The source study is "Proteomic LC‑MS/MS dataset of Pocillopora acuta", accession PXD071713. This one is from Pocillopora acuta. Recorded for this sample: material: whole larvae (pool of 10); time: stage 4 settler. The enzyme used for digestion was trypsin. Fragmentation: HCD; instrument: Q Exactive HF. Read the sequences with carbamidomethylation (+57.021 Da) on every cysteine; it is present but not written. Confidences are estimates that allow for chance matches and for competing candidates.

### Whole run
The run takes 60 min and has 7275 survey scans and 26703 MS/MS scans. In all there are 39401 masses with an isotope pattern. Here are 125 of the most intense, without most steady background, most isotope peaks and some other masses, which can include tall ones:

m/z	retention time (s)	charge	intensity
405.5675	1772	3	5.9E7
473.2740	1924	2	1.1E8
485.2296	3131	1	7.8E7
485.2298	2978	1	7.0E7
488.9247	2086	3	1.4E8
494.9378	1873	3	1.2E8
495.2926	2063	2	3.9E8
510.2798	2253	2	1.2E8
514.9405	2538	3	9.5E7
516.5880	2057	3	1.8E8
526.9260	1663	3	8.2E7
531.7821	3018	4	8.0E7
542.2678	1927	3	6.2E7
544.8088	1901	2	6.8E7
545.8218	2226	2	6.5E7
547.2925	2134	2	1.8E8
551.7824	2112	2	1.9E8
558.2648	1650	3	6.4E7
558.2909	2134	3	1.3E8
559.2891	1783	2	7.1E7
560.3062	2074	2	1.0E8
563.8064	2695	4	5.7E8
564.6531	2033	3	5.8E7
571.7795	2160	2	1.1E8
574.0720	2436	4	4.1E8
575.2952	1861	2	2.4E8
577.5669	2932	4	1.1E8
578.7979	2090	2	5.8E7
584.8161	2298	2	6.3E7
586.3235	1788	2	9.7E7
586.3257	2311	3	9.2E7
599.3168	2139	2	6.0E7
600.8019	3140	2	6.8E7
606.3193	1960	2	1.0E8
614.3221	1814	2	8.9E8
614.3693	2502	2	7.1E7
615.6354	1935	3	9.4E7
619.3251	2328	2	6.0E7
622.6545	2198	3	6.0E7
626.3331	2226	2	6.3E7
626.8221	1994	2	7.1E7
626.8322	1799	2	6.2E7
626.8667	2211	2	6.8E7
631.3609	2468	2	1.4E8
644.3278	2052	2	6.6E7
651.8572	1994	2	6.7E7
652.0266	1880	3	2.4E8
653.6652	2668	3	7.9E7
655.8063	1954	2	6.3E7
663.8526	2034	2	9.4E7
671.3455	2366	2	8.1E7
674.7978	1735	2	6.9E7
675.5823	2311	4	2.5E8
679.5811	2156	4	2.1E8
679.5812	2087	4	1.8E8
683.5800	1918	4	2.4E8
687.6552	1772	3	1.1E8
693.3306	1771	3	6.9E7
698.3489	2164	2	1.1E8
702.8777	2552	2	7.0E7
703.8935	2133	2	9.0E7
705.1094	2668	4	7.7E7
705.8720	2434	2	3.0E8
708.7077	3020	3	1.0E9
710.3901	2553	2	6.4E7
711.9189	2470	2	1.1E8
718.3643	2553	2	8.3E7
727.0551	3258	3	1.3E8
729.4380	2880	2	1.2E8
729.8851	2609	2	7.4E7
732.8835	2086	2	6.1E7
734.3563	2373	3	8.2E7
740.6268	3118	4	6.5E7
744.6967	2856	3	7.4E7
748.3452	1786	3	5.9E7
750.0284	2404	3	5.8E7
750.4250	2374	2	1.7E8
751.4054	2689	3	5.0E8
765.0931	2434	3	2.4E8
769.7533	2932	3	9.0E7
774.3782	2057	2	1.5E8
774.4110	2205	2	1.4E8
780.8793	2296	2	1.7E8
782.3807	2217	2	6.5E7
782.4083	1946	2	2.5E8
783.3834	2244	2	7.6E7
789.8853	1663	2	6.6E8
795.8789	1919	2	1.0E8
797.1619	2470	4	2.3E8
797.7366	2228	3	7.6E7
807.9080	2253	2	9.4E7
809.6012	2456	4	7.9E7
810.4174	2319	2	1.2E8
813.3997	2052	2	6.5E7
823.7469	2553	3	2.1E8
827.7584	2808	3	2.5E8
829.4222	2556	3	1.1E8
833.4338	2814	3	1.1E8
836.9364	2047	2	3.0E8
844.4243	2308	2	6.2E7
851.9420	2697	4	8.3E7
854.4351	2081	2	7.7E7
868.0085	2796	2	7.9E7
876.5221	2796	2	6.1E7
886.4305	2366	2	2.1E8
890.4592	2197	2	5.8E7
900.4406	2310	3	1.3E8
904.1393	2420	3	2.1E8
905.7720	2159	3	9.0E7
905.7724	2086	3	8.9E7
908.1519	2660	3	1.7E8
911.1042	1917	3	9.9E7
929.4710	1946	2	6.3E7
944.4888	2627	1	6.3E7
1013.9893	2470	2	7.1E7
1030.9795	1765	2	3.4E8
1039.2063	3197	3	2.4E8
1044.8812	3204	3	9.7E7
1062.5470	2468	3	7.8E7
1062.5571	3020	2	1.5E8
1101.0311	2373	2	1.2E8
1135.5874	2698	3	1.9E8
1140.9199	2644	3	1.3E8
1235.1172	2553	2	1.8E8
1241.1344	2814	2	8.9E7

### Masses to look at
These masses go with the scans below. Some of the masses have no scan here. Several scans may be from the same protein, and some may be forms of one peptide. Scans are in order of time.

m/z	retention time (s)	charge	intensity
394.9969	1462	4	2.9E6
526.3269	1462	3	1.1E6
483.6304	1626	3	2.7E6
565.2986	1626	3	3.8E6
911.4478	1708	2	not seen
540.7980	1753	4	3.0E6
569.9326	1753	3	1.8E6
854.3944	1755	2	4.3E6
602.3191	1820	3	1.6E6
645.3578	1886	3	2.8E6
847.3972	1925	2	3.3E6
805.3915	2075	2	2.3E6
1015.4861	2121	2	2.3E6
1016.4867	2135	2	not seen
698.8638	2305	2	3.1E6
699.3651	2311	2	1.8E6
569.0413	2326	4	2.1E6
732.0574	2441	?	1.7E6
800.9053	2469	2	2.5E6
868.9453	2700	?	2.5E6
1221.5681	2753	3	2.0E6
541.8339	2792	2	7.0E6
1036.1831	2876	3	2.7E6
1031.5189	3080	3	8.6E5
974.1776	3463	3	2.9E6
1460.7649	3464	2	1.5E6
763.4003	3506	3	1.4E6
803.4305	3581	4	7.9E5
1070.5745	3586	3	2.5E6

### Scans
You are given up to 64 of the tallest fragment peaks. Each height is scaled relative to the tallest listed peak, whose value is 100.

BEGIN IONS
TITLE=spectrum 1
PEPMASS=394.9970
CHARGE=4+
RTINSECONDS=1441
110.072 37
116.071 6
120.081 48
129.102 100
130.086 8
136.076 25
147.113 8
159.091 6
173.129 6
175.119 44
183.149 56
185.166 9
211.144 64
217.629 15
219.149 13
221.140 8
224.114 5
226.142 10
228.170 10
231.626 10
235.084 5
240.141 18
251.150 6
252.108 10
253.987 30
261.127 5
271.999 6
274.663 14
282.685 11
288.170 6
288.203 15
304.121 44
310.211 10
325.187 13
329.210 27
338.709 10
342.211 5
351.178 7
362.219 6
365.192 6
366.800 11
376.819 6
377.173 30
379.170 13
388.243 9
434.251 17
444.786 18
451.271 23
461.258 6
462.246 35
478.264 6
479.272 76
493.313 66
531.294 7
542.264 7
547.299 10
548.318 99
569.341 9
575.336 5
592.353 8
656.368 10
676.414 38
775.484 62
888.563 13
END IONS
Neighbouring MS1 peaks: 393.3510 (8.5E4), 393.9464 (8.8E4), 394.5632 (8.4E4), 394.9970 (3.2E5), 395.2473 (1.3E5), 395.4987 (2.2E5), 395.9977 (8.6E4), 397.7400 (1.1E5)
Marked peaks:
  175.119 y1
  288.203 y2
  451.271 y3
  548.318 y4
  274.663 y4(2+)
  676.414 y5
  338.709 y5(2+)
  226.142 y5(3+)
  775.484 y6
  388.243 y6(2+)
  888.563 y7
  444.786 y7(2+)
  493.313 y8(2+)
  329.210 y8(3+)
  228.170 b2
  342.211 b3
  479.272 b4
  240.141 b4(2+)
  592.353 b5
  531.294 y4-NH3
  211.144 b2-NH3
  325.187 b3-NH3
  461.258 b4-H2O
  462.246 b4-NH3
  231.626 b4-NH3(2+)
  575.336 b5-NH3
  288.170 b5-NH3(2+)
  224.114 int(NH-CO)
  251.150 int(HL)
  252.108 int(NH)
  310.211 int(PLV)
  351.178 int(VNH)
  365.192 int(NHL)
  110.072 Imm-H
  136.076 Imm-Y
Potential peptides:
1. KVNHLPLVKPYLR	99%

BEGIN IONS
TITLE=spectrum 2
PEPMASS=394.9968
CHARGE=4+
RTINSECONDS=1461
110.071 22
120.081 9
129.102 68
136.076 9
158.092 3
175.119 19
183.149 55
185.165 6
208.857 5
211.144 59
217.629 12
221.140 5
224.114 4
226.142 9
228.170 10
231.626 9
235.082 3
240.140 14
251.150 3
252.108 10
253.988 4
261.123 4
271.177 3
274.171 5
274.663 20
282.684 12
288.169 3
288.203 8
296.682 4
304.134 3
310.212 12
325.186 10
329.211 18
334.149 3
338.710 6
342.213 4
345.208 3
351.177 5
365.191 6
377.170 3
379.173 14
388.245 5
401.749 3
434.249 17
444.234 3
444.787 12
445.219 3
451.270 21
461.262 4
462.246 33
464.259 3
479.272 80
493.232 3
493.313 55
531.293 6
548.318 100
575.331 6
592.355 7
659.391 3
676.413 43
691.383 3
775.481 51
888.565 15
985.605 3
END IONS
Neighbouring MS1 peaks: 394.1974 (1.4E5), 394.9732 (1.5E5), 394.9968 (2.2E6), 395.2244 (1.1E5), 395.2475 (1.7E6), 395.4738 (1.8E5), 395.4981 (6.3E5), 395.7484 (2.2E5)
Same precursor as scan 1 and at about the same time. The peaks in common include that scan's y5(2+), y5(3+), y6, y6(2+), y7, y7(2+), y8(2+) and y8(3+).
Marked peaks:
  175.119 y1
  288.203 y2
  451.270 y3
  548.318 y4
  274.663 y4(2+)
  676.413 y5
  338.710 y5(2+)
  226.142 y5(3+)
  775.481 y6
  388.245 y6(2+)
  888.565 y7
  444.787 y7(2+)
  493.313 y8(2+)
  329.211 y8(3+)
  228.170 b2
  342.213 b3
  479.272 b4
  240.140 b4(2+)
  592.355 b5
  296.682 b5(2+)
  345.208 b6(2+)
  401.749 b7(2+)
  158.092 y1-NH3
  271.177 y2-NH3
  531.293 y4-NH3
  659.391 y5-NH3
  211.144 b2-NH3
  325.186 b3-NH3
  461.262 b4-H2O
  462.246 b4-NH3
  231.626 b4-NH3(2+)
  575.331 b5-NH3
  288.169 b5-NH3(2+)
  224.114 int(NH-CO)
  251.150 int(HL)
  252.108 int(NH)
  261.123 int(PY)
  310.212 int(PLV)
  351.177 int(VNH)
  365.191 int(NHL)
  464.259 int(VNHL)
  110.071 Imm-H
  136.076 Imm-Y
Potential peptides:
1. KVNHLPLVKPYLR	99%

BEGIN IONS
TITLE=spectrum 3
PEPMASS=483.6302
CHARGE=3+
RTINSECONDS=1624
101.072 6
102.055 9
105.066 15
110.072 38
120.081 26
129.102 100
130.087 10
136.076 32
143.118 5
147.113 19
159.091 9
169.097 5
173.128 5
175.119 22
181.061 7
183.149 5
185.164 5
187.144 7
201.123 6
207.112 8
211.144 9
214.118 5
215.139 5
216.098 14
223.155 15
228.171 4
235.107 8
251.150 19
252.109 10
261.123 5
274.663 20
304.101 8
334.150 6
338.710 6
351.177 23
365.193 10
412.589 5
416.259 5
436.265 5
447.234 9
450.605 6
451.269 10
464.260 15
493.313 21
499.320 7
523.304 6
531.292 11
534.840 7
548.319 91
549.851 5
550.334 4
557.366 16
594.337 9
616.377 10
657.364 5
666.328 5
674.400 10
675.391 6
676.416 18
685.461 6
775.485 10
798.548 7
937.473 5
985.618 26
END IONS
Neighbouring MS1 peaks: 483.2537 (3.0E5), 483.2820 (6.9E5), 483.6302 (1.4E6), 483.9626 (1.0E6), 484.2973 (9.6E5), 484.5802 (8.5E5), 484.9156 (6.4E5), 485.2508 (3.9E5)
Against scan 2, this peptide measures about 128.09 Da lighter. Shared peaks include that scan's y1, y3, y4, y4(2+), y5, y5(2+), y6 and y8(2+). Moved by the same mass: that scan's b3 to 214.118 (b2 here), b4 to 351.177 (b3 here), b5 to 464.260 (b4 here).
Marked peaks:
  175.119 y1
  451.269 y3
  548.319 y4
  274.663 y4(2+)
  676.416 y5
  338.710 y5(2+)
  775.485 y6
  985.618 y8
  493.313 y8(2+)
  549.851 y9(2+)
  412.589 y10(3+)
  450.605 y11(3+)
  214.118 b2
  351.177 b3
  464.260 b4
  674.400 b6
  531.292 y4-NH3
  334.150 b3-NH3
  447.234 b4-NH3
  436.265 a4
  183.149 int(LP-CO)
  211.144 int(LP)
  223.155 int(HL-CO)
  228.171 int(VK)
  251.150 int(HL)
  252.109 int(NH)
  261.123 int(PY)
  365.193 int(NHL)
  110.072 Imm-H
  136.076 Imm-Y
Potential peptides:
1. VNHLPLVKPYLR	99%

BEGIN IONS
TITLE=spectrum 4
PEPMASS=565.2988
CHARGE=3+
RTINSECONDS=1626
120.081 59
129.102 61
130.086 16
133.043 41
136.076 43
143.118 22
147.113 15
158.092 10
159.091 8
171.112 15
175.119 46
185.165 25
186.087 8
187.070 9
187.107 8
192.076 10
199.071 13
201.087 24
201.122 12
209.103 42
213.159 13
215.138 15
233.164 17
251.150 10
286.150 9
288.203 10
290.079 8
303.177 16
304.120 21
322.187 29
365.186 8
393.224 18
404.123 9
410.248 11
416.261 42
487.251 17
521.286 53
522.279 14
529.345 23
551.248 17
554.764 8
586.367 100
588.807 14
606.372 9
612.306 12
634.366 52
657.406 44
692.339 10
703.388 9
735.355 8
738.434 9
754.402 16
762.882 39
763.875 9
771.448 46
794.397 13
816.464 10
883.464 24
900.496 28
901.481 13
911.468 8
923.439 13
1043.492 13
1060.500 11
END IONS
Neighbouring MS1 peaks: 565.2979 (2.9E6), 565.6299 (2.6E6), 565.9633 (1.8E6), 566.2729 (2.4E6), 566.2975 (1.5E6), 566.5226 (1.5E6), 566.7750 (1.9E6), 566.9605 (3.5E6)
Marked peaks:
  175.119 y1
  303.177 y2
  416.261 y3
  529.345 y4
  586.367 y5
  657.406 y6
  771.448 y7
  900.496 y8
  209.103 b2
  322.187 b3
  393.224 b4
  521.286 b5
  634.366 b6
  794.397 b7
  923.439 b8
  554.764 b10(2+)
  158.092 y1-NH3
  286.150 y2-NH3
  883.464 y8-NH3
  1043.492 y9-NH3
  606.372 a6
  143.118 int(GL-CO)
  171.112 int(GL)
  186.087 int(NA)
  251.150 int(HI)
  290.079 int(CE)
  404.123 int(CEN)
  133.043 Imm-C(cam)
Potential peptides:
1. AHIAQLCENAGLLQR	99%

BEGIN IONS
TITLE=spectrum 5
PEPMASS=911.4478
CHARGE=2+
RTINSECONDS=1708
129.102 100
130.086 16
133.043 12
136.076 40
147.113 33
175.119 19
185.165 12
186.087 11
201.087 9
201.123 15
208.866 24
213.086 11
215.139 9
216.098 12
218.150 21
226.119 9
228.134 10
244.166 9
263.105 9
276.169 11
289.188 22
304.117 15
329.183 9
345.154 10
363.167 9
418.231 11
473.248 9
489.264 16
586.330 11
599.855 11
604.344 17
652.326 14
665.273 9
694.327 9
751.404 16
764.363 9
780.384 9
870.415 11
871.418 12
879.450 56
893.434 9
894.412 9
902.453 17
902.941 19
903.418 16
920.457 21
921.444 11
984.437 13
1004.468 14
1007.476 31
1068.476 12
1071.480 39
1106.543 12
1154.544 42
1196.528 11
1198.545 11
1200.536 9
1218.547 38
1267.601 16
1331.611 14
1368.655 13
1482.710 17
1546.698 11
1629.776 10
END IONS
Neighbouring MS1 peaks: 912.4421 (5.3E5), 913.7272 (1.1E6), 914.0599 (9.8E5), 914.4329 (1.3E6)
Marked peaks:
  147.113 y1
  218.150 y2
  289.188 y3
  418.231 y4
  489.264 y5
  652.326 y6
  780.384 y7
  984.437 y9
  1071.480 y10
  1218.547 y11
  1331.611 y12
  1546.698 y14
  276.169 b2
  604.344 b5
  751.404 b6
  129.102 y1-H2O
  130.086 y1-NH3
  201.123 y2-NH3
  1007.476 y10-CH4SO
  1154.544 y11-CH4SO
  1200.536 y11-H2O
  1482.710 y14-CH4SO
  1629.776 y15-CH4SO
  473.248 b4-H2O
  586.330 b5-H2O
  694.327 b12-NH3(2+)
  902.453 prec-H2O(2+)
  902.941 prec-NH3(2+)
  345.154 int(FNT-H2O)
  363.167 int(FNT)
  136.076 Imm-Y
Potential peptides:
1. KFNTLFSGM[Oxidation]QYAEAAK	99%

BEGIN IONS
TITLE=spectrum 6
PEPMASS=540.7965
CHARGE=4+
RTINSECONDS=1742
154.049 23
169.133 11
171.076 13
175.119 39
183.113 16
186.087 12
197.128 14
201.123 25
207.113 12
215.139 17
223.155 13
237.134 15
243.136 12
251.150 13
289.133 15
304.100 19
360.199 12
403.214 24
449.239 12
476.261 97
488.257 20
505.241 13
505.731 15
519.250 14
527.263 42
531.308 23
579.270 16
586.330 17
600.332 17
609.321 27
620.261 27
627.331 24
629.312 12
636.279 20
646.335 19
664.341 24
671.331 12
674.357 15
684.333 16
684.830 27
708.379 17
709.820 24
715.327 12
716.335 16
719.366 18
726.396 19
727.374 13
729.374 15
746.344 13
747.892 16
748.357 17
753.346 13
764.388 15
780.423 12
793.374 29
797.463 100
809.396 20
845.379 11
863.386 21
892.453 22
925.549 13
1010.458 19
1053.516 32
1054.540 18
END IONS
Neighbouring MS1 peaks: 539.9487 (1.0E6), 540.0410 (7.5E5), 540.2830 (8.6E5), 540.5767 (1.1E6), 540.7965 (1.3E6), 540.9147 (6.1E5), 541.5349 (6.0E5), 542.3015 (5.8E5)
Marked peaks:
  175.119 y1
  360.199 y3
  488.257 y4
  797.463 y7
  925.549 y8
  719.366 b6
Potential peptides:
1. LNKFESLELCKPVLQQGR isolated at M+1	65%

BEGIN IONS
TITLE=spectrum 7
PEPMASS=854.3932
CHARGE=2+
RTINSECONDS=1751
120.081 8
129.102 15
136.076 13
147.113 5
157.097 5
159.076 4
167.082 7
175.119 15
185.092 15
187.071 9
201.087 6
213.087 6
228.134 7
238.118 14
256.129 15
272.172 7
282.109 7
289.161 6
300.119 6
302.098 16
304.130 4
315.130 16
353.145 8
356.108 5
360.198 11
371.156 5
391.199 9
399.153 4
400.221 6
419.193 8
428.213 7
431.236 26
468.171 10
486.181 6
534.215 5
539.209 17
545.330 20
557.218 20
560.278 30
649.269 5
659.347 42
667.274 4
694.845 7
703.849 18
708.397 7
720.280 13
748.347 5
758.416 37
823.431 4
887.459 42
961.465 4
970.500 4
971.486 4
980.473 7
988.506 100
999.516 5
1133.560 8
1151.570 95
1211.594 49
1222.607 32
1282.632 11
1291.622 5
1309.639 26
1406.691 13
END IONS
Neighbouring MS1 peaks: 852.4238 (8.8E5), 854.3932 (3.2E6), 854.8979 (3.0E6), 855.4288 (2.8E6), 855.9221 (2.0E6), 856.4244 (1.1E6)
Marked peaks:
  175.119 y1
  289.161 y2
  360.198 y3
  431.236 y4
  560.278 y5
  659.347 y6
  758.416 y7
  887.459 y8
  988.506 y9
  1151.570 y10
  1222.607 y11
  1309.639 y12
  1406.691 y13
  703.849 y13(2+)
  187.071 b2
  302.098 b3
  399.153 b4
  486.181 b5
  557.218 b6
  720.280 b7
  970.500 y9-H2O
  971.486 y9-NH3
  1133.560 y10-H2O
  1291.622 y12-H2O
  694.845 y13-H2O(2+)
  468.171 b5-H2O
  539.209 b6-H2O
  159.076 a2
  371.156 a4
  157.097 int(PS-CO)
  167.082 int(PS-H2O)
  185.092 int(PS)
  201.087 int(EA)
  213.087 int(DP)
  238.118 int(PSA-H2O)
  256.129 int(PSA)
  282.109 int(DPS-H2O)
  300.119 int(DPS)
  419.193 int(PSAY)
  136.076 Imm-Y
Potential peptides:
1. ADDPSAYTEVVEAANR	99%

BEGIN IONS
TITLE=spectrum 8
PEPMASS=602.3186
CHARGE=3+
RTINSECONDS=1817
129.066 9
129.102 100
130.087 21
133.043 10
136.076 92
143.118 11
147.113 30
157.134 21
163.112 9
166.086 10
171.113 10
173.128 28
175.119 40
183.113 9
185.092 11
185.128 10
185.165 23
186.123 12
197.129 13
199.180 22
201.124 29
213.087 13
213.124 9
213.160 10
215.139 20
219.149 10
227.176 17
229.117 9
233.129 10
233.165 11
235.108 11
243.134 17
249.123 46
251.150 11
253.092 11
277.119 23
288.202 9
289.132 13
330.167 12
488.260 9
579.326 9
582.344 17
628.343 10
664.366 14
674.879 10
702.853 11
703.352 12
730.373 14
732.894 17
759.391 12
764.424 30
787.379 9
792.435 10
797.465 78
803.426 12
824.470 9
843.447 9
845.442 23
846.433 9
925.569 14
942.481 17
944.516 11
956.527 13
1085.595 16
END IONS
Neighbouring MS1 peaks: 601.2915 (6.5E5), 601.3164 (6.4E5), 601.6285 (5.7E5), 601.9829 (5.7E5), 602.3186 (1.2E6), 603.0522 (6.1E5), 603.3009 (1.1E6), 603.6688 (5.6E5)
Marked peaks:
  175.119 y1
  488.260 y4
  797.465 y7
  925.569 y8
  1085.595 y9
  664.366 y11(2+)
  764.424 y13(2+)
  277.119 b2
  249.123 a2
  330.167 int(ESL)
  133.043 Imm-C(cam)
Potential peptides:
1. FESLELCKPVLQQGR isolated at M+1	99%

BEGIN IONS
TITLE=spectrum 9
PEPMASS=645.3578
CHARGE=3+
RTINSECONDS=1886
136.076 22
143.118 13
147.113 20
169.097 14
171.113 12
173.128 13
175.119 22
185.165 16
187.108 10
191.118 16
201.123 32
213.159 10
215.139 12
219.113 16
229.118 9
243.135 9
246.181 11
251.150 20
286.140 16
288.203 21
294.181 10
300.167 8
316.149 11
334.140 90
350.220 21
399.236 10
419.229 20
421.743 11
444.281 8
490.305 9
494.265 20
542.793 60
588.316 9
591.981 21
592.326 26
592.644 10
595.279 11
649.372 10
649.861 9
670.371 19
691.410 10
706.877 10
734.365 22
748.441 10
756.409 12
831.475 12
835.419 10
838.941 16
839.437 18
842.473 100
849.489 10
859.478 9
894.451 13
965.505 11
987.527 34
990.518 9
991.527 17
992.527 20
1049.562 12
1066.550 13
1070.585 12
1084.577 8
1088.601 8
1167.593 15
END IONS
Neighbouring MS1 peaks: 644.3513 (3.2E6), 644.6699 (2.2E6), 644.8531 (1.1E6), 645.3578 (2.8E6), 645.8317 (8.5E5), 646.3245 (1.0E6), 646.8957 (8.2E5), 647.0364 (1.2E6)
Marked peaks:
  147.113 y1
  246.181 y2
  490.305 y4
  987.527 y9
  494.265 y9(2+)
  1084.577 y10
  542.793 y10(2+)
  251.150 b2
  350.220 b3
  691.410 b6
  748.441 b7
  849.489 b8
  831.475 b8-H2O
  592.326 b12-H2O(2+)
  286.140 int(EVG)
  595.279 int(PPTGNQ)
Potential peptides:
1. LHVIEVGTPPTGNQPFVK isolated at M+1	99%

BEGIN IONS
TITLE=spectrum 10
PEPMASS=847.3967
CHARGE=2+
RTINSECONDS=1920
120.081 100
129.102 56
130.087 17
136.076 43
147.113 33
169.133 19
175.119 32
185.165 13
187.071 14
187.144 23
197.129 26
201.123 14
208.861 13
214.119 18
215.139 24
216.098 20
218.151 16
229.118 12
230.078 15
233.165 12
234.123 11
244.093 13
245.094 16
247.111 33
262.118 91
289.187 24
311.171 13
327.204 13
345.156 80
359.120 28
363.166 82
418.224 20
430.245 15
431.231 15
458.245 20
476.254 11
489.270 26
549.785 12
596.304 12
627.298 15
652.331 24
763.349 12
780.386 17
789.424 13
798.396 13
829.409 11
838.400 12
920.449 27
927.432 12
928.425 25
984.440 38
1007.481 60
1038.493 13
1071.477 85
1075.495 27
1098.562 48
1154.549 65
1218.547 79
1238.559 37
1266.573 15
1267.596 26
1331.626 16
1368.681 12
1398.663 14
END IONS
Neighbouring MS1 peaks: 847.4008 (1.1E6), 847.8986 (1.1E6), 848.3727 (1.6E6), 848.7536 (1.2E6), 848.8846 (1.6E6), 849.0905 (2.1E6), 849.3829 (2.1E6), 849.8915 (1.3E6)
Compared with scan 5, the neutral mass is about 128.10 Da lighter. Recurring here: that scan's y4, y5, y6, y7, y9, y10, y11 and y12. Moved by the same mass: that scan's b5 to 476.254 (b4 here).
Marked peaks:
  147.113 y1
  218.151 y2
  289.187 y3
  418.224 y4
  489.270 y5
  652.331 y6
  780.386 y7
  927.432 y8
  984.440 y9
  1071.477 y10
  1218.547 y11
  1331.626 y12
  262.118 b2
  363.166 b3
  476.254 b4
  129.102 y1-H2O
  130.087 y1-NH3
  201.123 y2-NH3
  763.349 y7-NH3
  920.449 y9-CH4SO
  1007.481 y10-CH4SO
  1154.549 y11-CH4SO
  1368.681 y13-CH4SO
  245.094 b2-NH3
  345.156 b3-H2O
  458.245 b4-H2O
  234.123 a2
  838.400 prec-H2O(2+)
  187.144 int(TL-CO)
  197.129 int(TL-H2O)
  215.139 int(TL)
  216.098 int(NT)
  120.081 Imm-F
  136.076 Imm-Y
Potential peptides:
1. FNTLFSGM[Oxidation]QYAEAAK	99%

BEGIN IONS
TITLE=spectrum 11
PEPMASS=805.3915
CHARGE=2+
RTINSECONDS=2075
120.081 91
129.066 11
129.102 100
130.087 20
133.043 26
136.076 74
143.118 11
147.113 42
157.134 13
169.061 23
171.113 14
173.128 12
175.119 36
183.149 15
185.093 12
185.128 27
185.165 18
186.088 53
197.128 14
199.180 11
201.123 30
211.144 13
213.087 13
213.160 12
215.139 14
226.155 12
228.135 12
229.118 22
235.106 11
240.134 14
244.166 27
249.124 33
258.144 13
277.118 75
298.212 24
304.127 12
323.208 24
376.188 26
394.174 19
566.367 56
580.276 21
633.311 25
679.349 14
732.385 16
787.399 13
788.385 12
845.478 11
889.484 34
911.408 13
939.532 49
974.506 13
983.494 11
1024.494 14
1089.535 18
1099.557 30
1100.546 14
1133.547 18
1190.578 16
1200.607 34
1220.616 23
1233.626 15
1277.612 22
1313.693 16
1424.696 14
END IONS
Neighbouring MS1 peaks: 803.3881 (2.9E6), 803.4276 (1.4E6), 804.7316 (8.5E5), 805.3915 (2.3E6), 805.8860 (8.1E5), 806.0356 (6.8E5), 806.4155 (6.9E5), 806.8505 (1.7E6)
Marked peaks:
  147.113 y1
  633.311 y5
  732.385 y6
  974.506 y8
  1089.535 y9
  1190.578 y10
  1277.612 y11
  1424.696 y12
  186.088 b2
  129.102 y1-H2O
  130.087 y1-NH3
  258.144 y2-H2O
  169.061 b2-NH3
  120.081 Imm-F
Potential peptides:
1. GQFSTDELVEEVEK	90%

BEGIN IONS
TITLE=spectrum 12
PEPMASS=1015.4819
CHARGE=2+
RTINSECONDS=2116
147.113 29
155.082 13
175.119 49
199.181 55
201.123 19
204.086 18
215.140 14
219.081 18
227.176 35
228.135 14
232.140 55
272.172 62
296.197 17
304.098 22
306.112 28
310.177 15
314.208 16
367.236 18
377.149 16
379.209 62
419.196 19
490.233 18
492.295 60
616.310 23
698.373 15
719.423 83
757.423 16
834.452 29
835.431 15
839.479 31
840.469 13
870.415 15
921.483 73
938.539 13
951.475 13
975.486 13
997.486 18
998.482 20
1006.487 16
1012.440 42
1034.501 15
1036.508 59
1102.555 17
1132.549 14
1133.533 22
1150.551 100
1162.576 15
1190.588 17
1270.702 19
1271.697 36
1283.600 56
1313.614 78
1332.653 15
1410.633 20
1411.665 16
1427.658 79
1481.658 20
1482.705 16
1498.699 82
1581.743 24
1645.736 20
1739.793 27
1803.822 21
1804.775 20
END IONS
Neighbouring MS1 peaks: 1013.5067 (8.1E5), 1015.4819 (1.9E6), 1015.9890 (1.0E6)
Marked peaks:
  175.119 y1
  232.140 y2
  379.209 y3
  492.295 y4
  719.423 y7
  834.452 y8
  921.483 y9
  1036.508 y10
  1150.551 y11
  1313.614 y12
  1427.658 y13
  1498.699 y14
  1645.736 y15
  1803.822 y17
  227.176 b2
  314.208 b3
  1132.549 y11-H2O
  1133.533 y11-NH3
  1410.633 y13-NH3
  1481.658 y14-NH3
  1581.743 y15-CH4SO
  1739.793 y17-CH4SO
  296.197 b3-H2O
  367.236 b4-H2O
  199.181 a2
  1006.487 prec-H2O(2+)
  201.123 int(IS)
  219.081 int(AM[Oxidation])
  228.135 int(GGI)
  306.112 int(SAM[Oxidation])
  377.149 int(SAM[Oxidation]A)
  419.196 int(ISAM[Oxidation])
Potential peptides:
1. IISAM[Oxidation]ANYNDSDGGILFGR	99%

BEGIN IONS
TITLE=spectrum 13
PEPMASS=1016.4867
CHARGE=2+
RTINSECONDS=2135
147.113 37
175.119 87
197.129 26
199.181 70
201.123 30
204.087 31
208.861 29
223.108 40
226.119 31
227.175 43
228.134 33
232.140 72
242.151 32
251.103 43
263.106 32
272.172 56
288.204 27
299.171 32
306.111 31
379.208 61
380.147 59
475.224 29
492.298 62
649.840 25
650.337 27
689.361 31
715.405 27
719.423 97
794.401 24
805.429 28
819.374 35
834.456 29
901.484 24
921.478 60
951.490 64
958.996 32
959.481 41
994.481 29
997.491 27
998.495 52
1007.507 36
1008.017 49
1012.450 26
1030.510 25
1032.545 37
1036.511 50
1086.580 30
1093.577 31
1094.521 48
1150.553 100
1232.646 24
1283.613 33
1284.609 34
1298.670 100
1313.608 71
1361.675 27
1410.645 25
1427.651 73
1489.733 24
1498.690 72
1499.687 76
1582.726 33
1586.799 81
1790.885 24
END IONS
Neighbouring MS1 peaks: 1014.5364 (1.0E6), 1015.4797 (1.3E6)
Marked peaks:
  175.119 y1
  232.140 y2
  379.208 y3
  492.298 y4
  719.423 y7
  834.456 y8
  921.478 y9
  1036.511 y10
  1150.553 y11
  1313.608 y12
  1427.651 y13
  1498.690 y14
  227.175 b2
  994.481 b9
  1410.645 y13-NH3
  199.181 a2
  228.134 int(GGI)
  306.111 int(SAM[Oxidation])
  1499.687 y14 isotope
Potential peptides:
1. IISAM[Oxidation]ANYNDSDGGILFGR isolated at M+2	99%

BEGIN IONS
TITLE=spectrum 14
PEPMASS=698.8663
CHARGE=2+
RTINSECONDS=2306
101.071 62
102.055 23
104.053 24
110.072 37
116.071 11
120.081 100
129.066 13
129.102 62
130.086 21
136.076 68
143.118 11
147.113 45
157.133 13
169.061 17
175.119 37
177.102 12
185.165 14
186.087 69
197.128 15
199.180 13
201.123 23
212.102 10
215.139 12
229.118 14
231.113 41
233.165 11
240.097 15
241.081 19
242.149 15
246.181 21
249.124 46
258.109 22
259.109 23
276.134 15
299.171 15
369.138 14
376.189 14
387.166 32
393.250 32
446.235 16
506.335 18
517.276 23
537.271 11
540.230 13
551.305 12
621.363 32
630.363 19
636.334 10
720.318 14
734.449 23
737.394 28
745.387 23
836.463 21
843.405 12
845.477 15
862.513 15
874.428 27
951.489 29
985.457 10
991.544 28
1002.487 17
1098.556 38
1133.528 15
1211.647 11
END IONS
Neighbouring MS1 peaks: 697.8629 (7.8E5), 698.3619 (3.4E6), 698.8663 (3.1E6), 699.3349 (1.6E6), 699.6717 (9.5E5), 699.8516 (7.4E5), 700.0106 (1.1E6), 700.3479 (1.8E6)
Marked peaks:
  175.119 y1
  737.394 y6
  836.463 y7
  951.489 y8
  1098.556 y9
  1211.647 y10
  186.087 b2
  299.171 b3
  446.235 b4
  169.061 b2-NH3
  376.189 int(IFD)
  101.071 Imm-Q
  120.081 Imm-F
Potential peptides:
1. GQIFDVTVTFNR	99%

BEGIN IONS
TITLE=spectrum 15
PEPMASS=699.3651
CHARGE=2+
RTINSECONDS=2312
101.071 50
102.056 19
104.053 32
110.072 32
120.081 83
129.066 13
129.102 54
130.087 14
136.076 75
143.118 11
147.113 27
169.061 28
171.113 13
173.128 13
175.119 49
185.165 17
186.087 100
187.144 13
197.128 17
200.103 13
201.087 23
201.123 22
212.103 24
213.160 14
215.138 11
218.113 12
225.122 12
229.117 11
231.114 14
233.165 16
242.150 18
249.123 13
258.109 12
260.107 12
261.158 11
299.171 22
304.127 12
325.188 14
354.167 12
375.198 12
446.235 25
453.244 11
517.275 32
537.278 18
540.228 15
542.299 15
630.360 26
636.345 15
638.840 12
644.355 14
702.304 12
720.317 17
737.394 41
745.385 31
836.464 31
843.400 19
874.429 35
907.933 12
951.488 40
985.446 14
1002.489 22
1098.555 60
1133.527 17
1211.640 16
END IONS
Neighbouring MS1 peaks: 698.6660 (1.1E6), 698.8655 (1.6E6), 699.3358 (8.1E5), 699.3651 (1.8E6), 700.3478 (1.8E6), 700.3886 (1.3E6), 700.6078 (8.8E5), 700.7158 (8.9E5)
Marked peaks:
  175.119 y1
  537.278 y4
  636.345 y5
  737.394 y6
  836.464 y7
  951.488 y8
  1098.555 y9
  1211.640 y10
  186.087 b2
  299.171 b3
  446.235 b4
  169.061 b2-NH3
  101.071 Imm-Q
  120.081 Imm-F
Potential peptides:
1. GQIFDVTVTFNR isolated at M+1	99%

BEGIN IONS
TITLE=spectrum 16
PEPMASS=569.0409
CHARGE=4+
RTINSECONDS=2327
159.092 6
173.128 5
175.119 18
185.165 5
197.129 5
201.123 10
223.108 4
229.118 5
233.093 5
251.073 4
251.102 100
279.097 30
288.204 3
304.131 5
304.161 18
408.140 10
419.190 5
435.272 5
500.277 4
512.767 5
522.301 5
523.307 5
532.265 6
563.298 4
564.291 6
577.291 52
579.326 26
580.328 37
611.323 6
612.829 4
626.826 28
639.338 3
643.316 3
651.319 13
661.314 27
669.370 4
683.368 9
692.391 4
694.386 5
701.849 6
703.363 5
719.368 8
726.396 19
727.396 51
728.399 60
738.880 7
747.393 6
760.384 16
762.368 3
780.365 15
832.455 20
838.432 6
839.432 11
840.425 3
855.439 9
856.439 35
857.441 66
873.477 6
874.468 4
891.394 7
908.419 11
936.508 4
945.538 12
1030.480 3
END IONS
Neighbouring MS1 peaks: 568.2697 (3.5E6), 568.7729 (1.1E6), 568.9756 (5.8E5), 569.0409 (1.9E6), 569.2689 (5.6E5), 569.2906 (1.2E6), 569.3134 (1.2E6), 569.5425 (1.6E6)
Marked peaks:
  175.119 y1
  564.291 y4
  651.319 y5
  780.365 y6
  908.419 y7
  512.767 b8(2+)
  577.291 b9(2+)
  626.826 b10(2+)
  683.368 b11(2+)
  747.393 b12(2+)
  855.439 b14(2+)
  891.394 y7-NH3
  738.880 b12-NH3(2+)
  159.092 Imm-W
Potential peptides:
1. RRDPELWAEVLQESNQFR	90%
Likely also present: AAGLKDYLLVELDER/3 at m/z 568.98, with y2 304.161, y3 419.190, y5 661.314, b7 719.368, y6 760.384, b8 832.455, b9 945.538

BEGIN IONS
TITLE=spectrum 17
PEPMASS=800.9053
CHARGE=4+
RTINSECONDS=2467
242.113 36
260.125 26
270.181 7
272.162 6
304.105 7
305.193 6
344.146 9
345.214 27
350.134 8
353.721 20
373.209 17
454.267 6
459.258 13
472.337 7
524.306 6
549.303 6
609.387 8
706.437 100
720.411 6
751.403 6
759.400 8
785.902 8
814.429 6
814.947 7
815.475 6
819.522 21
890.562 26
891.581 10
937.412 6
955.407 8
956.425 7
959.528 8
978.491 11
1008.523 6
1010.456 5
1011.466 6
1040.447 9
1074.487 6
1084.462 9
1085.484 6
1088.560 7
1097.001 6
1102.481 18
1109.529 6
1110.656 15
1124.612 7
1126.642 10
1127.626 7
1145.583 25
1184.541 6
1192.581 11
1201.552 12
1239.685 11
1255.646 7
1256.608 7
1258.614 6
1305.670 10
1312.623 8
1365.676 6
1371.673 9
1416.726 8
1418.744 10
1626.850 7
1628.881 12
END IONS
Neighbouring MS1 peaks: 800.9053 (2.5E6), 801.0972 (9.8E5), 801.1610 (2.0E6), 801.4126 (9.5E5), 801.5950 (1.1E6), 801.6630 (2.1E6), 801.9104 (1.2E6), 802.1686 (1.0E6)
Marked peaks: -
Potential peptides: unidentified

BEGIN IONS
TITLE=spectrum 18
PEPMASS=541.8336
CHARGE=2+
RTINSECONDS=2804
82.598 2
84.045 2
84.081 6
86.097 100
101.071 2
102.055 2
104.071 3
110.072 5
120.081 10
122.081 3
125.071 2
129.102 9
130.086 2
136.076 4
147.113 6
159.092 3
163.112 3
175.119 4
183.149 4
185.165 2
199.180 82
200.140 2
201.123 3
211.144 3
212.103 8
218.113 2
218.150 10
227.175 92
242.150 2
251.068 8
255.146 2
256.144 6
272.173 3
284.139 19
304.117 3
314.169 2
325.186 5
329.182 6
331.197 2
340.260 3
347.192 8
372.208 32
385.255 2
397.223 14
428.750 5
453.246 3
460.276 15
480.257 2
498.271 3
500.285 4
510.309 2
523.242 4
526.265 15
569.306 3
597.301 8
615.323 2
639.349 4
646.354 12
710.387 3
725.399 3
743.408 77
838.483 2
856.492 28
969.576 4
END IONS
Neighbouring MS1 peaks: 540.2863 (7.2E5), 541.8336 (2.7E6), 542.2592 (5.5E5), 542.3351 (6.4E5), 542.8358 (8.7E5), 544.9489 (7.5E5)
Marked peaks:
  147.113 y1
  218.150 y2
  347.192 y3
  460.276 y4
  646.354 y5
  743.408 y6
  372.208 y6(2+)
  856.492 y7
  428.750 y7(2+)
  969.576 y8
  227.175 b2
  340.260 b3
  129.102 y1-H2O
  130.086 y1-NH3
  200.140 y2-H2O
  201.123 y2-NH3
  329.182 y3-H2O
  725.399 y6-H2O
  838.483 y7-H2O
  199.180 a2
  183.149 int(LP-CO)
  211.144 int(LP)
  256.144 int(PW-CO)
  284.139 int(PW)
  314.169 int(LEA)
  397.223 int(LPW)
  510.309 int(LLPW)
  526.265 int(PWLE)
  597.301 int(PWLEA)
  84.045 Imm-E-H2O
  84.081 Imm-K-NH3
  86.097 Imm-L/I
  102.055 Imm-E
  159.092 Imm-W
Potential peptides:
1. LLLPWLEAK	99%

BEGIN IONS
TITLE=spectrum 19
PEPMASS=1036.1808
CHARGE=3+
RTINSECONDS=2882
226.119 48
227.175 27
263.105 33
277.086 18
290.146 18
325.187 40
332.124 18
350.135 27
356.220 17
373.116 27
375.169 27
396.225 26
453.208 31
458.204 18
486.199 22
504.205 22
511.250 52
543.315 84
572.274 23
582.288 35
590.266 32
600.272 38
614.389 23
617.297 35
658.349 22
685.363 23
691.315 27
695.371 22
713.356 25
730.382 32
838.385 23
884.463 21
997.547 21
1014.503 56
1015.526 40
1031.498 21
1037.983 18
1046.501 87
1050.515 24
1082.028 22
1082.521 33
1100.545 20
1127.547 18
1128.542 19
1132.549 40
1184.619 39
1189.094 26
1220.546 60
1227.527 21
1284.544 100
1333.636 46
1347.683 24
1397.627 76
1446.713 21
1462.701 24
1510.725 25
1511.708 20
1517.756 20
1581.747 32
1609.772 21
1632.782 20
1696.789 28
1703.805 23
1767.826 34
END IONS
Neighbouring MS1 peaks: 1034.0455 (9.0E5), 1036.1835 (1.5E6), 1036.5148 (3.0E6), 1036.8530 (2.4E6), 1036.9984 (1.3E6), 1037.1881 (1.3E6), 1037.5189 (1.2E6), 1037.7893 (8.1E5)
Marked peaks:
  290.146 y2
  453.208 y3
  590.266 y4
  691.315 y5
  838.385 y6
  1227.527 y9
  1284.544 y10
  1397.627 y11
  1510.725 y12
  1581.747 y13
  1696.789 y14
  1767.826 y15
  1046.501 y18(2+)
  1082.028 y19(2+)
  1132.549 y20(2+)
  1189.094 y21(2+)
  227.175 b2
  356.220 b3
  617.297 b5
  730.382 b6
  1220.546 y10-CH4SO
  1333.636 y11-CH4SO
  1446.713 y12-CH4SO
  1517.756 y13-CH4SO
  1632.782 y14-CH4SO
  1703.805 y15-CH4SO
  1014.503 y18-CH4SO(2+)
  1037.983 y18-NH3(2+)
  1100.545 y20-CH4SO(2+)
  600.272 b5-NH3
  713.356 b6-NH3
  997.547 b9-H2O
  226.119 int(PQ)
  277.086 int(EM[Oxidation])
  325.187 int(PQV)
  375.169 int(M[Oxidation]NL)
  396.225 int(APQV)
  511.250 int(PQVAD)
  582.288 int(PQVADA)
  1082.521 y19(2+) isotope
Potential peptides:
1. LLEM[Oxidation]NLLTAPQVADAILGNQM[Oxidation]FTHYDR	99%
Likely also present: FDSLFDYGNELLDPEAVK/2 at m/z 1036.50, with b2 263.105, b3 350.135, y5 543.315, y11 1184.619, y12 1347.683, y13 1462.701, y14 1609.772

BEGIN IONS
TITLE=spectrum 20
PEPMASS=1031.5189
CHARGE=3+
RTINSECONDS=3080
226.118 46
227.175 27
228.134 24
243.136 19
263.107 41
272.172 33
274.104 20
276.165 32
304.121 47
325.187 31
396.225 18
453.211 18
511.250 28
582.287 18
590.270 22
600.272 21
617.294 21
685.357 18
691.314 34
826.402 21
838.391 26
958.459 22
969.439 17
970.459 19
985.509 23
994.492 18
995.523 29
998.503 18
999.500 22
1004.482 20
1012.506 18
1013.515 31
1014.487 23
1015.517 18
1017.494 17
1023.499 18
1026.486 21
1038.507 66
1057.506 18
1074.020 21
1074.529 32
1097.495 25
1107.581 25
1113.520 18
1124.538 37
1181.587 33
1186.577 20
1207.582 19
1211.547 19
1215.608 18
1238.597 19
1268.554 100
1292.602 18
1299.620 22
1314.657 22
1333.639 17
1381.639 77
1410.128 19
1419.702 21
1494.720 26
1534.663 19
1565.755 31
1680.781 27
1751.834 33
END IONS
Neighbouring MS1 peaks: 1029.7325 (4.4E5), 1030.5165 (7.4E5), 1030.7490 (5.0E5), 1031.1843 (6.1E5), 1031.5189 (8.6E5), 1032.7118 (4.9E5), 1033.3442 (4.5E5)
Marked peaks:
  453.211 y3
  590.270 y4
  691.314 y5
  838.391 y6
  969.439 y7
  1097.495 y8
  1211.547 y9
  1268.554 y10
  1381.639 y11
  1494.720 y12
  1565.755 y13
  1680.781 y14
  1751.834 y15
  1038.507 y18(2+)
  1074.020 y19(2+)
  1124.538 y20(2+)
  227.175 b2
  617.294 b5
  600.272 b5-NH3
  325.187 int(PQV)
  396.225 int(APQV)
  511.250 int(PQVAD)
  582.287 int(PQVADA)
  1074.529 y19(2+) isotope
Potential peptides:
1. LLEM[Oxidation]NLLTAPQVADAILGNQMFTHYDR isolated at M+2	98%

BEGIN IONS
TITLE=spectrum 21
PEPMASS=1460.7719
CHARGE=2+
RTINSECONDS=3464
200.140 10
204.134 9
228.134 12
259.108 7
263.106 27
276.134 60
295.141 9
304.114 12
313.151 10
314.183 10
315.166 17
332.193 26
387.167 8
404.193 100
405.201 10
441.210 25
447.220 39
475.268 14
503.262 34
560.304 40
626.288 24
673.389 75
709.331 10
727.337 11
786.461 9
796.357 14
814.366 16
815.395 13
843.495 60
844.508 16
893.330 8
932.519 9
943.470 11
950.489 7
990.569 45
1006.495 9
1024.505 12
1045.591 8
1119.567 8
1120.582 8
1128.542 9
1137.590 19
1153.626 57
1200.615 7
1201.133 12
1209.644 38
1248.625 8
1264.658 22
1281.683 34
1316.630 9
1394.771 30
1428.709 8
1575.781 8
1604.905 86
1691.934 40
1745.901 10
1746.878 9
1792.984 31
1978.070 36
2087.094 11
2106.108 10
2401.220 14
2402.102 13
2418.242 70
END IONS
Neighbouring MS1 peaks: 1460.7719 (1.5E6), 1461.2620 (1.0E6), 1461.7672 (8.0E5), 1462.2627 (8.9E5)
Marked peaks:
  204.134 y2
  332.193 y3
  447.220 y4
  560.304 y5
  673.389 y6
  843.495 y8
  990.569 y9
  1153.626 y10
  1281.683 y11
  1394.771 y12
  1604.905 y14
  1691.934 y15
  1792.984 y16
  1978.070 y18
  2106.108 y19
  2418.242 y22
  1209.644 y22(2+)
  276.134 b2
  404.193 b3
  503.262 b4
  943.470 b8
  1128.542 b10
  1316.630 b12
  314.183 y3-H2O
  315.166 y3-NH3
  1264.658 y11-NH3
  2401.220 y22-NH3
  1201.133 y22-NH3(2+)
  259.108 b2-NH3
  387.167 b3-NH3
  475.268 a4
  200.140 int(QV-CO)
  228.134 int(QV)
  295.141 int(PSQ-H2O)
  313.151 int(PSQ)
  441.210 int(PSQQ)
  626.288 int(PSQQGQ)
Potential peptides:
1. FQQVPSQQGQTSPLLQYFGILLDQGK	90%

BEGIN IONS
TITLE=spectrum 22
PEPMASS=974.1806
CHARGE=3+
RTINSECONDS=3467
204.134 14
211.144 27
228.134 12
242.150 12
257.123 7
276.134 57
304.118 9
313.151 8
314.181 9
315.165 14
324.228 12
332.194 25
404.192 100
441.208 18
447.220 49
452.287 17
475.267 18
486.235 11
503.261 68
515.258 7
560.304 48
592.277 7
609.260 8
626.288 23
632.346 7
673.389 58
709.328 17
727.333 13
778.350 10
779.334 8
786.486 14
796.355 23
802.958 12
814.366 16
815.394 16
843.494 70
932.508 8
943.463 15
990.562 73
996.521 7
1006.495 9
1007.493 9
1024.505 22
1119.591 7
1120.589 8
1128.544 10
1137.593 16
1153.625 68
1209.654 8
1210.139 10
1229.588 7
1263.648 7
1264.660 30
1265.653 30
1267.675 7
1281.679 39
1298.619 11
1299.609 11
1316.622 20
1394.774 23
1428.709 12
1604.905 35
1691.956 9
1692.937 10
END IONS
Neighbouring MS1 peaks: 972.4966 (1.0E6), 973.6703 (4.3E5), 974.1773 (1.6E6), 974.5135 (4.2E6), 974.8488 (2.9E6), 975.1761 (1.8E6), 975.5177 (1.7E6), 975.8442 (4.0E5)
Same neutral mass as scan 21, at another charge and at about the same time. The peaks in common include that scan's y5, y6, y8, y9, y10, y11, y12 and y14.
Marked peaks:
  204.134 y2
  332.194 y3
  447.220 y4
  560.304 y5
  673.389 y6
  843.494 y8
  990.562 y9
  1153.625 y10
  1281.679 y11
  1394.774 y12
  1604.905 y14
  802.958 y14(2+)
  276.134 b2
  404.192 b3
  503.261 b4
  943.463 b8
  1128.544 b10
  1229.588 b11
  1316.622 b12
  314.181 y3-H2O
  315.165 y3-NH3
  1264.660 y11-NH3
  632.346 y11-H2O(2+)
  486.235 b4-NH3
  1298.619 b12-H2O
  475.267 a4
  211.144 int(PL)
  228.134 int(QV)
  242.150 int(LQ)
  257.123 int(QQ)
  313.151 int(PSQ)
  324.228 int(PLL)
  441.208 int(PSQQ)
  452.287 int(PLLQ)
  626.288 int(PSQQGQ)
  1265.653 y11-NH3 isotope
Potential peptides:
1. FQQVPSQQGQTSPLLQYFGILLDQGK	99%

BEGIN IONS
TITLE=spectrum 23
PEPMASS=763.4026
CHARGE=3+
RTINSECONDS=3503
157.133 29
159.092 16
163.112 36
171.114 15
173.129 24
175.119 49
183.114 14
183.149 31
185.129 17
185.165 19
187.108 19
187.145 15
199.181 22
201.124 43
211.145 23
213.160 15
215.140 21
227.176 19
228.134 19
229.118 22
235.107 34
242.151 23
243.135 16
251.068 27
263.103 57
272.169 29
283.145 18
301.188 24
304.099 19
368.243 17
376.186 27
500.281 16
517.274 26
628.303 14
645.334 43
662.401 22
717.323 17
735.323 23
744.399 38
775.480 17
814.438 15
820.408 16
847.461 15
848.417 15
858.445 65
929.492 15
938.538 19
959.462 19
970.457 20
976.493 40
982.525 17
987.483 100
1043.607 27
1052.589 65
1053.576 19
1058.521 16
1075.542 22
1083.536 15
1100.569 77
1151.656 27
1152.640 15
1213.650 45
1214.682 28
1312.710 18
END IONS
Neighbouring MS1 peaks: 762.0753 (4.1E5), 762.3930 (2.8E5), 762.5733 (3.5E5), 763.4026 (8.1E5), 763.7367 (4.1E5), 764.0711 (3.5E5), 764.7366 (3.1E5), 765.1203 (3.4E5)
Marked peaks:
  175.119 y1
  517.274 y4
  645.334 y5
  744.399 y6
  858.445 y7
  987.483 y8
  1100.569 y9
  1213.650 y10
  1312.710 y11
  263.103 b2
  735.323 b7
  848.417 b8
  1075.542 b10
  628.303 y5-NH3
  970.457 y8-NH3
  1083.536 y9-NH3
  847.461 y15-H2O(2+)
  717.323 b7-H2O
  1058.521 b10-NH3
  235.107 a2
  157.133 int(AI-CO)
  185.129 int(AI)
  185.165 int(VL-CO)
  199.181 int(LI-CO)
  201.124 int(LD-CO)
  213.160 int(VL)
  215.140 int(IE-CO)
  227.176 int(LI)
  228.134 int(QV)
  229.118 int(LD)
  242.151 int(IQ)
  243.135 int(IE)
Potential peptides:
1. FDVNTSAIQVLIENVQNLDR	99%
Likely also present: DFLVNYIFLAVGR/2 at m/z 763.92, with b3 376.186, y6 662.401, y7 775.480, y9 1052.589, y10 1151.656

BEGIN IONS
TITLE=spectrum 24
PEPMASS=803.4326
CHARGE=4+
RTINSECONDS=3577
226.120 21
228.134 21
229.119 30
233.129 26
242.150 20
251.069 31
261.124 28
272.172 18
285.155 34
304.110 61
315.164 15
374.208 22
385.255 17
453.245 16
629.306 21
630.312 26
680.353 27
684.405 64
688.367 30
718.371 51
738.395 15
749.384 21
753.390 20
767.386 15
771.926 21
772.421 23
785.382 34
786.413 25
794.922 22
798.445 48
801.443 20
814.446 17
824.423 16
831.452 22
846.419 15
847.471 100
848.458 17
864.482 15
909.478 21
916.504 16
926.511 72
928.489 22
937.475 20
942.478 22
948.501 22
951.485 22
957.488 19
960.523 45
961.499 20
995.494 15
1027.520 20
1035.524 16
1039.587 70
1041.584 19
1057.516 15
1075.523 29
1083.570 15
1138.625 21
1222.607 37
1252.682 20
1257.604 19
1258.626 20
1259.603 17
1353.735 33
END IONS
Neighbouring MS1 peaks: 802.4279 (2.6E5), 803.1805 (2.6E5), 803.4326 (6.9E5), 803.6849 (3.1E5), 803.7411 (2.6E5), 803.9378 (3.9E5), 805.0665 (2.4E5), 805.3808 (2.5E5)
Marked peaks:
  684.405 y6
  798.445 y7
  926.511 y8
  1039.587 y9
  1252.682 y11
  1353.735 y12
  285.155 b3
  1257.604 b12
  909.478 y8-NH3
  315.164 int(TNV)
  374.208 int(IPY)
  453.245 int(LQNP)
  688.367 int(PYITNV)
Potential peptides:
1. GQVLSVSVEEDNIIPYITNVLQNPDLALR isolated at M+1	85%

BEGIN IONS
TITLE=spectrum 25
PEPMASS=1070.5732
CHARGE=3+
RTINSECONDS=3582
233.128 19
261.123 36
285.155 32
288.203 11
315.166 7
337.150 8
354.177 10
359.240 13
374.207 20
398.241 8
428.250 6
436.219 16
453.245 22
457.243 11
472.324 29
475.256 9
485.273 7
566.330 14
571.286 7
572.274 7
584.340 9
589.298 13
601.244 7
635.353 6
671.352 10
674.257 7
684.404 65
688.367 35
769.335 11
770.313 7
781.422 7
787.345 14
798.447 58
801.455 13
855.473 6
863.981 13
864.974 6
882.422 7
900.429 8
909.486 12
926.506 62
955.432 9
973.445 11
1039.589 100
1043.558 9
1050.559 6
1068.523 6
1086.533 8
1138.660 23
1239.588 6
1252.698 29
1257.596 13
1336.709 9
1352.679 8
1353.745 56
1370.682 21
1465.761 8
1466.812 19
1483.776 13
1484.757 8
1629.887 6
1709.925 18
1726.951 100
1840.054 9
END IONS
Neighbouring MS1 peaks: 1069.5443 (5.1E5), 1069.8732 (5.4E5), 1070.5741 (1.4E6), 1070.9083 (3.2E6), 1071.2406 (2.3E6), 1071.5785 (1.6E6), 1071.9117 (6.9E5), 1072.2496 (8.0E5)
Marked peaks:
  288.203 y2
  359.240 y3
  472.324 y4
  684.404 y6
  798.447 y7
  926.506 y8
  1039.589 y9
  1138.660 y10
  1252.698 y11
  1353.745 y12
  1629.887 y14
  1726.951 y15
  863.981 y15(2+)
  285.155 b3
  398.241 b4
  485.273 b5
  584.340 b6
  1257.596 b12
  1370.682 b13
  1483.776 b14
  781.422 y7-NH3
  909.486 y8-NH3
  1709.925 y15-NH3
  566.330 b6-H2O
  1239.588 b12-H2O
  1352.679 b13-H2O
  1465.761 b14-H2O
  233.128 int(PY-CO)
  261.123 int(PY)
  315.166 int(TNV)
  374.207 int(IPY)
  428.250 int(QVLS)
  453.245 int(LQNP)
  475.256 int(PYIT)
  589.298 int(PYITN)
  688.367 int(PYITNV)
Potential peptides:
1. GQVLSVSVEEDNIIPYITNVLQNPDLALR	99%

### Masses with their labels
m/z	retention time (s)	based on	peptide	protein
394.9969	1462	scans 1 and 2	KVNHLPLVKPYLR	Clathrin heavy chain (A0AAU9WB77)
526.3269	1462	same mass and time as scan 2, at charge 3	KVNHLPLVKPYLR	Clathrin heavy chain (A0AAU9WB77)
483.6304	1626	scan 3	VNHLPLVKPYLR	Clathrin heavy chain (A0AAU9WB77)
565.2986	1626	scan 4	AHIAQLCENAGLLQR	Clathrin heavy chain (A0AAU9WB77)
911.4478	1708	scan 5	KFNTLFSGM[Oxidation]QYAEAAK	Clathrin heavy chain (A0AAU9WB77)
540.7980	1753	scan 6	LNKFESLELCKPVLQQGR isolated at M+1 (uncertain)	Clathrin heavy chain (A0AAU9WB77), if the peptide is right
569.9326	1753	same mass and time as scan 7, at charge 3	ADDPSAYTEVVEAANR	Clathrin heavy chain (A0AAU9WB77)
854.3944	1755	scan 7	ADDPSAYTEVVEAANR	Clathrin heavy chain (A0AAU9WB77)
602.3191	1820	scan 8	FESLELCKPVLQQGR isolated at M+1	Clathrin heavy chain (A0AAU9WB77)
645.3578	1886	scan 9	LHVIEVGTPPTGNQPFVK isolated at M+1	Clathrin heavy chain (A0AAU9WB77)
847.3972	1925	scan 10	FNTLFSGM[Oxidation]QYAEAAK	Clathrin heavy chain (A0AAU9WB77)
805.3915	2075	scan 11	GQFSTDELVEEVEK	Clathrin heavy chain (A0AAU9WB77)
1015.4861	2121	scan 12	IISAM[Oxidation]ANYNDSDGGILFGR	protein-glutamine gamma-glutamyltransferase (A0AAU9WAX3)
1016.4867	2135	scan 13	IISAM[Oxidation]ANYNDSDGGILFGR isolated at M+2	protein-glutamine gamma-glutamyltransferase (A0AAU9WAX3)
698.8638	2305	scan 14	GQIFDVTVTFNR	protein-glutamine gamma-glutamyltransferase (A0AAU9WAX3)
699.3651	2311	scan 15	GQIFDVTVTFNR isolated at M+1	protein-glutamine gamma-glutamyltransferase (A0AAU9WAX3)
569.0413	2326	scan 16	RRDPELWAEVLQESNQFR	Clathrin heavy chain (A0AAU9WB77)
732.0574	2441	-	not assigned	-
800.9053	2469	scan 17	not assigned	-
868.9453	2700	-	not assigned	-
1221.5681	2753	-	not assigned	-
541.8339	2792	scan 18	LLLPWLEAK	Clathrin heavy chain (A0AAU9WB77)
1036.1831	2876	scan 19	LLEM[Oxidation]NLLTAPQVADAILGNQM[Oxidation]FTHYDR	Clathrin heavy chain (A0AAU9WB77)
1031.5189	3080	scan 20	LLEM[Oxidation]NLLTAPQVADAILGNQMFTHYDR isolated at M+2	Clathrin heavy chain (A0AAU9WB77)
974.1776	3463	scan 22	FQQVPSQQGQTSPLLQYFGILLDQGK	Clathrin heavy chain (A0AAU9WB77)
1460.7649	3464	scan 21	FQQVPSQQGQTSPLLQYFGILLDQGK	Clathrin heavy chain (A0AAU9WB77)
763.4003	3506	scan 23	FDVNTSAIQVLIENVQNLDR	Clathrin heavy chain (A0AAU9WB77)
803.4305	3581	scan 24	GQVLSVSVEEDNIIPYITNVLQNPDLALR isolated at M+1	Clathrin heavy chain (A0AAU9WB77)
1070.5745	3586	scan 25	GQVLSVSVEEDNIIPYITNVLQNPDLALR	Clathrin heavy chain (A0AAU9WB77)

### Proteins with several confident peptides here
- Scans 1, 2, 3, 4, 5, 7, 8, 9, 10, 11, 16, 18, 19, 20, 21, 22, 23, 24 and 25: 15 peptides of Clathrin heavy chain (PMEA_00002586, A0AAU9WB77, Pocillopora meandrina). These scans cover residues 228-245, 322-350, 367-382, 401-426, 430-444, 585-626, 839-852, 858-866, 951-968, 1076-1095, 1132-1147 and 1442-1454 of its 1678 residues. Scan 6 may belong here too.
- Scans 12, 13, 14 and 15: 2 peptides of protein-glutamine gamma-glutamyltransferase (PMEA_00035050, A0AAU9WAX3, Pocillopora meandrina). These scans cover residues 123-134 and 306-324 of its 5827 residues.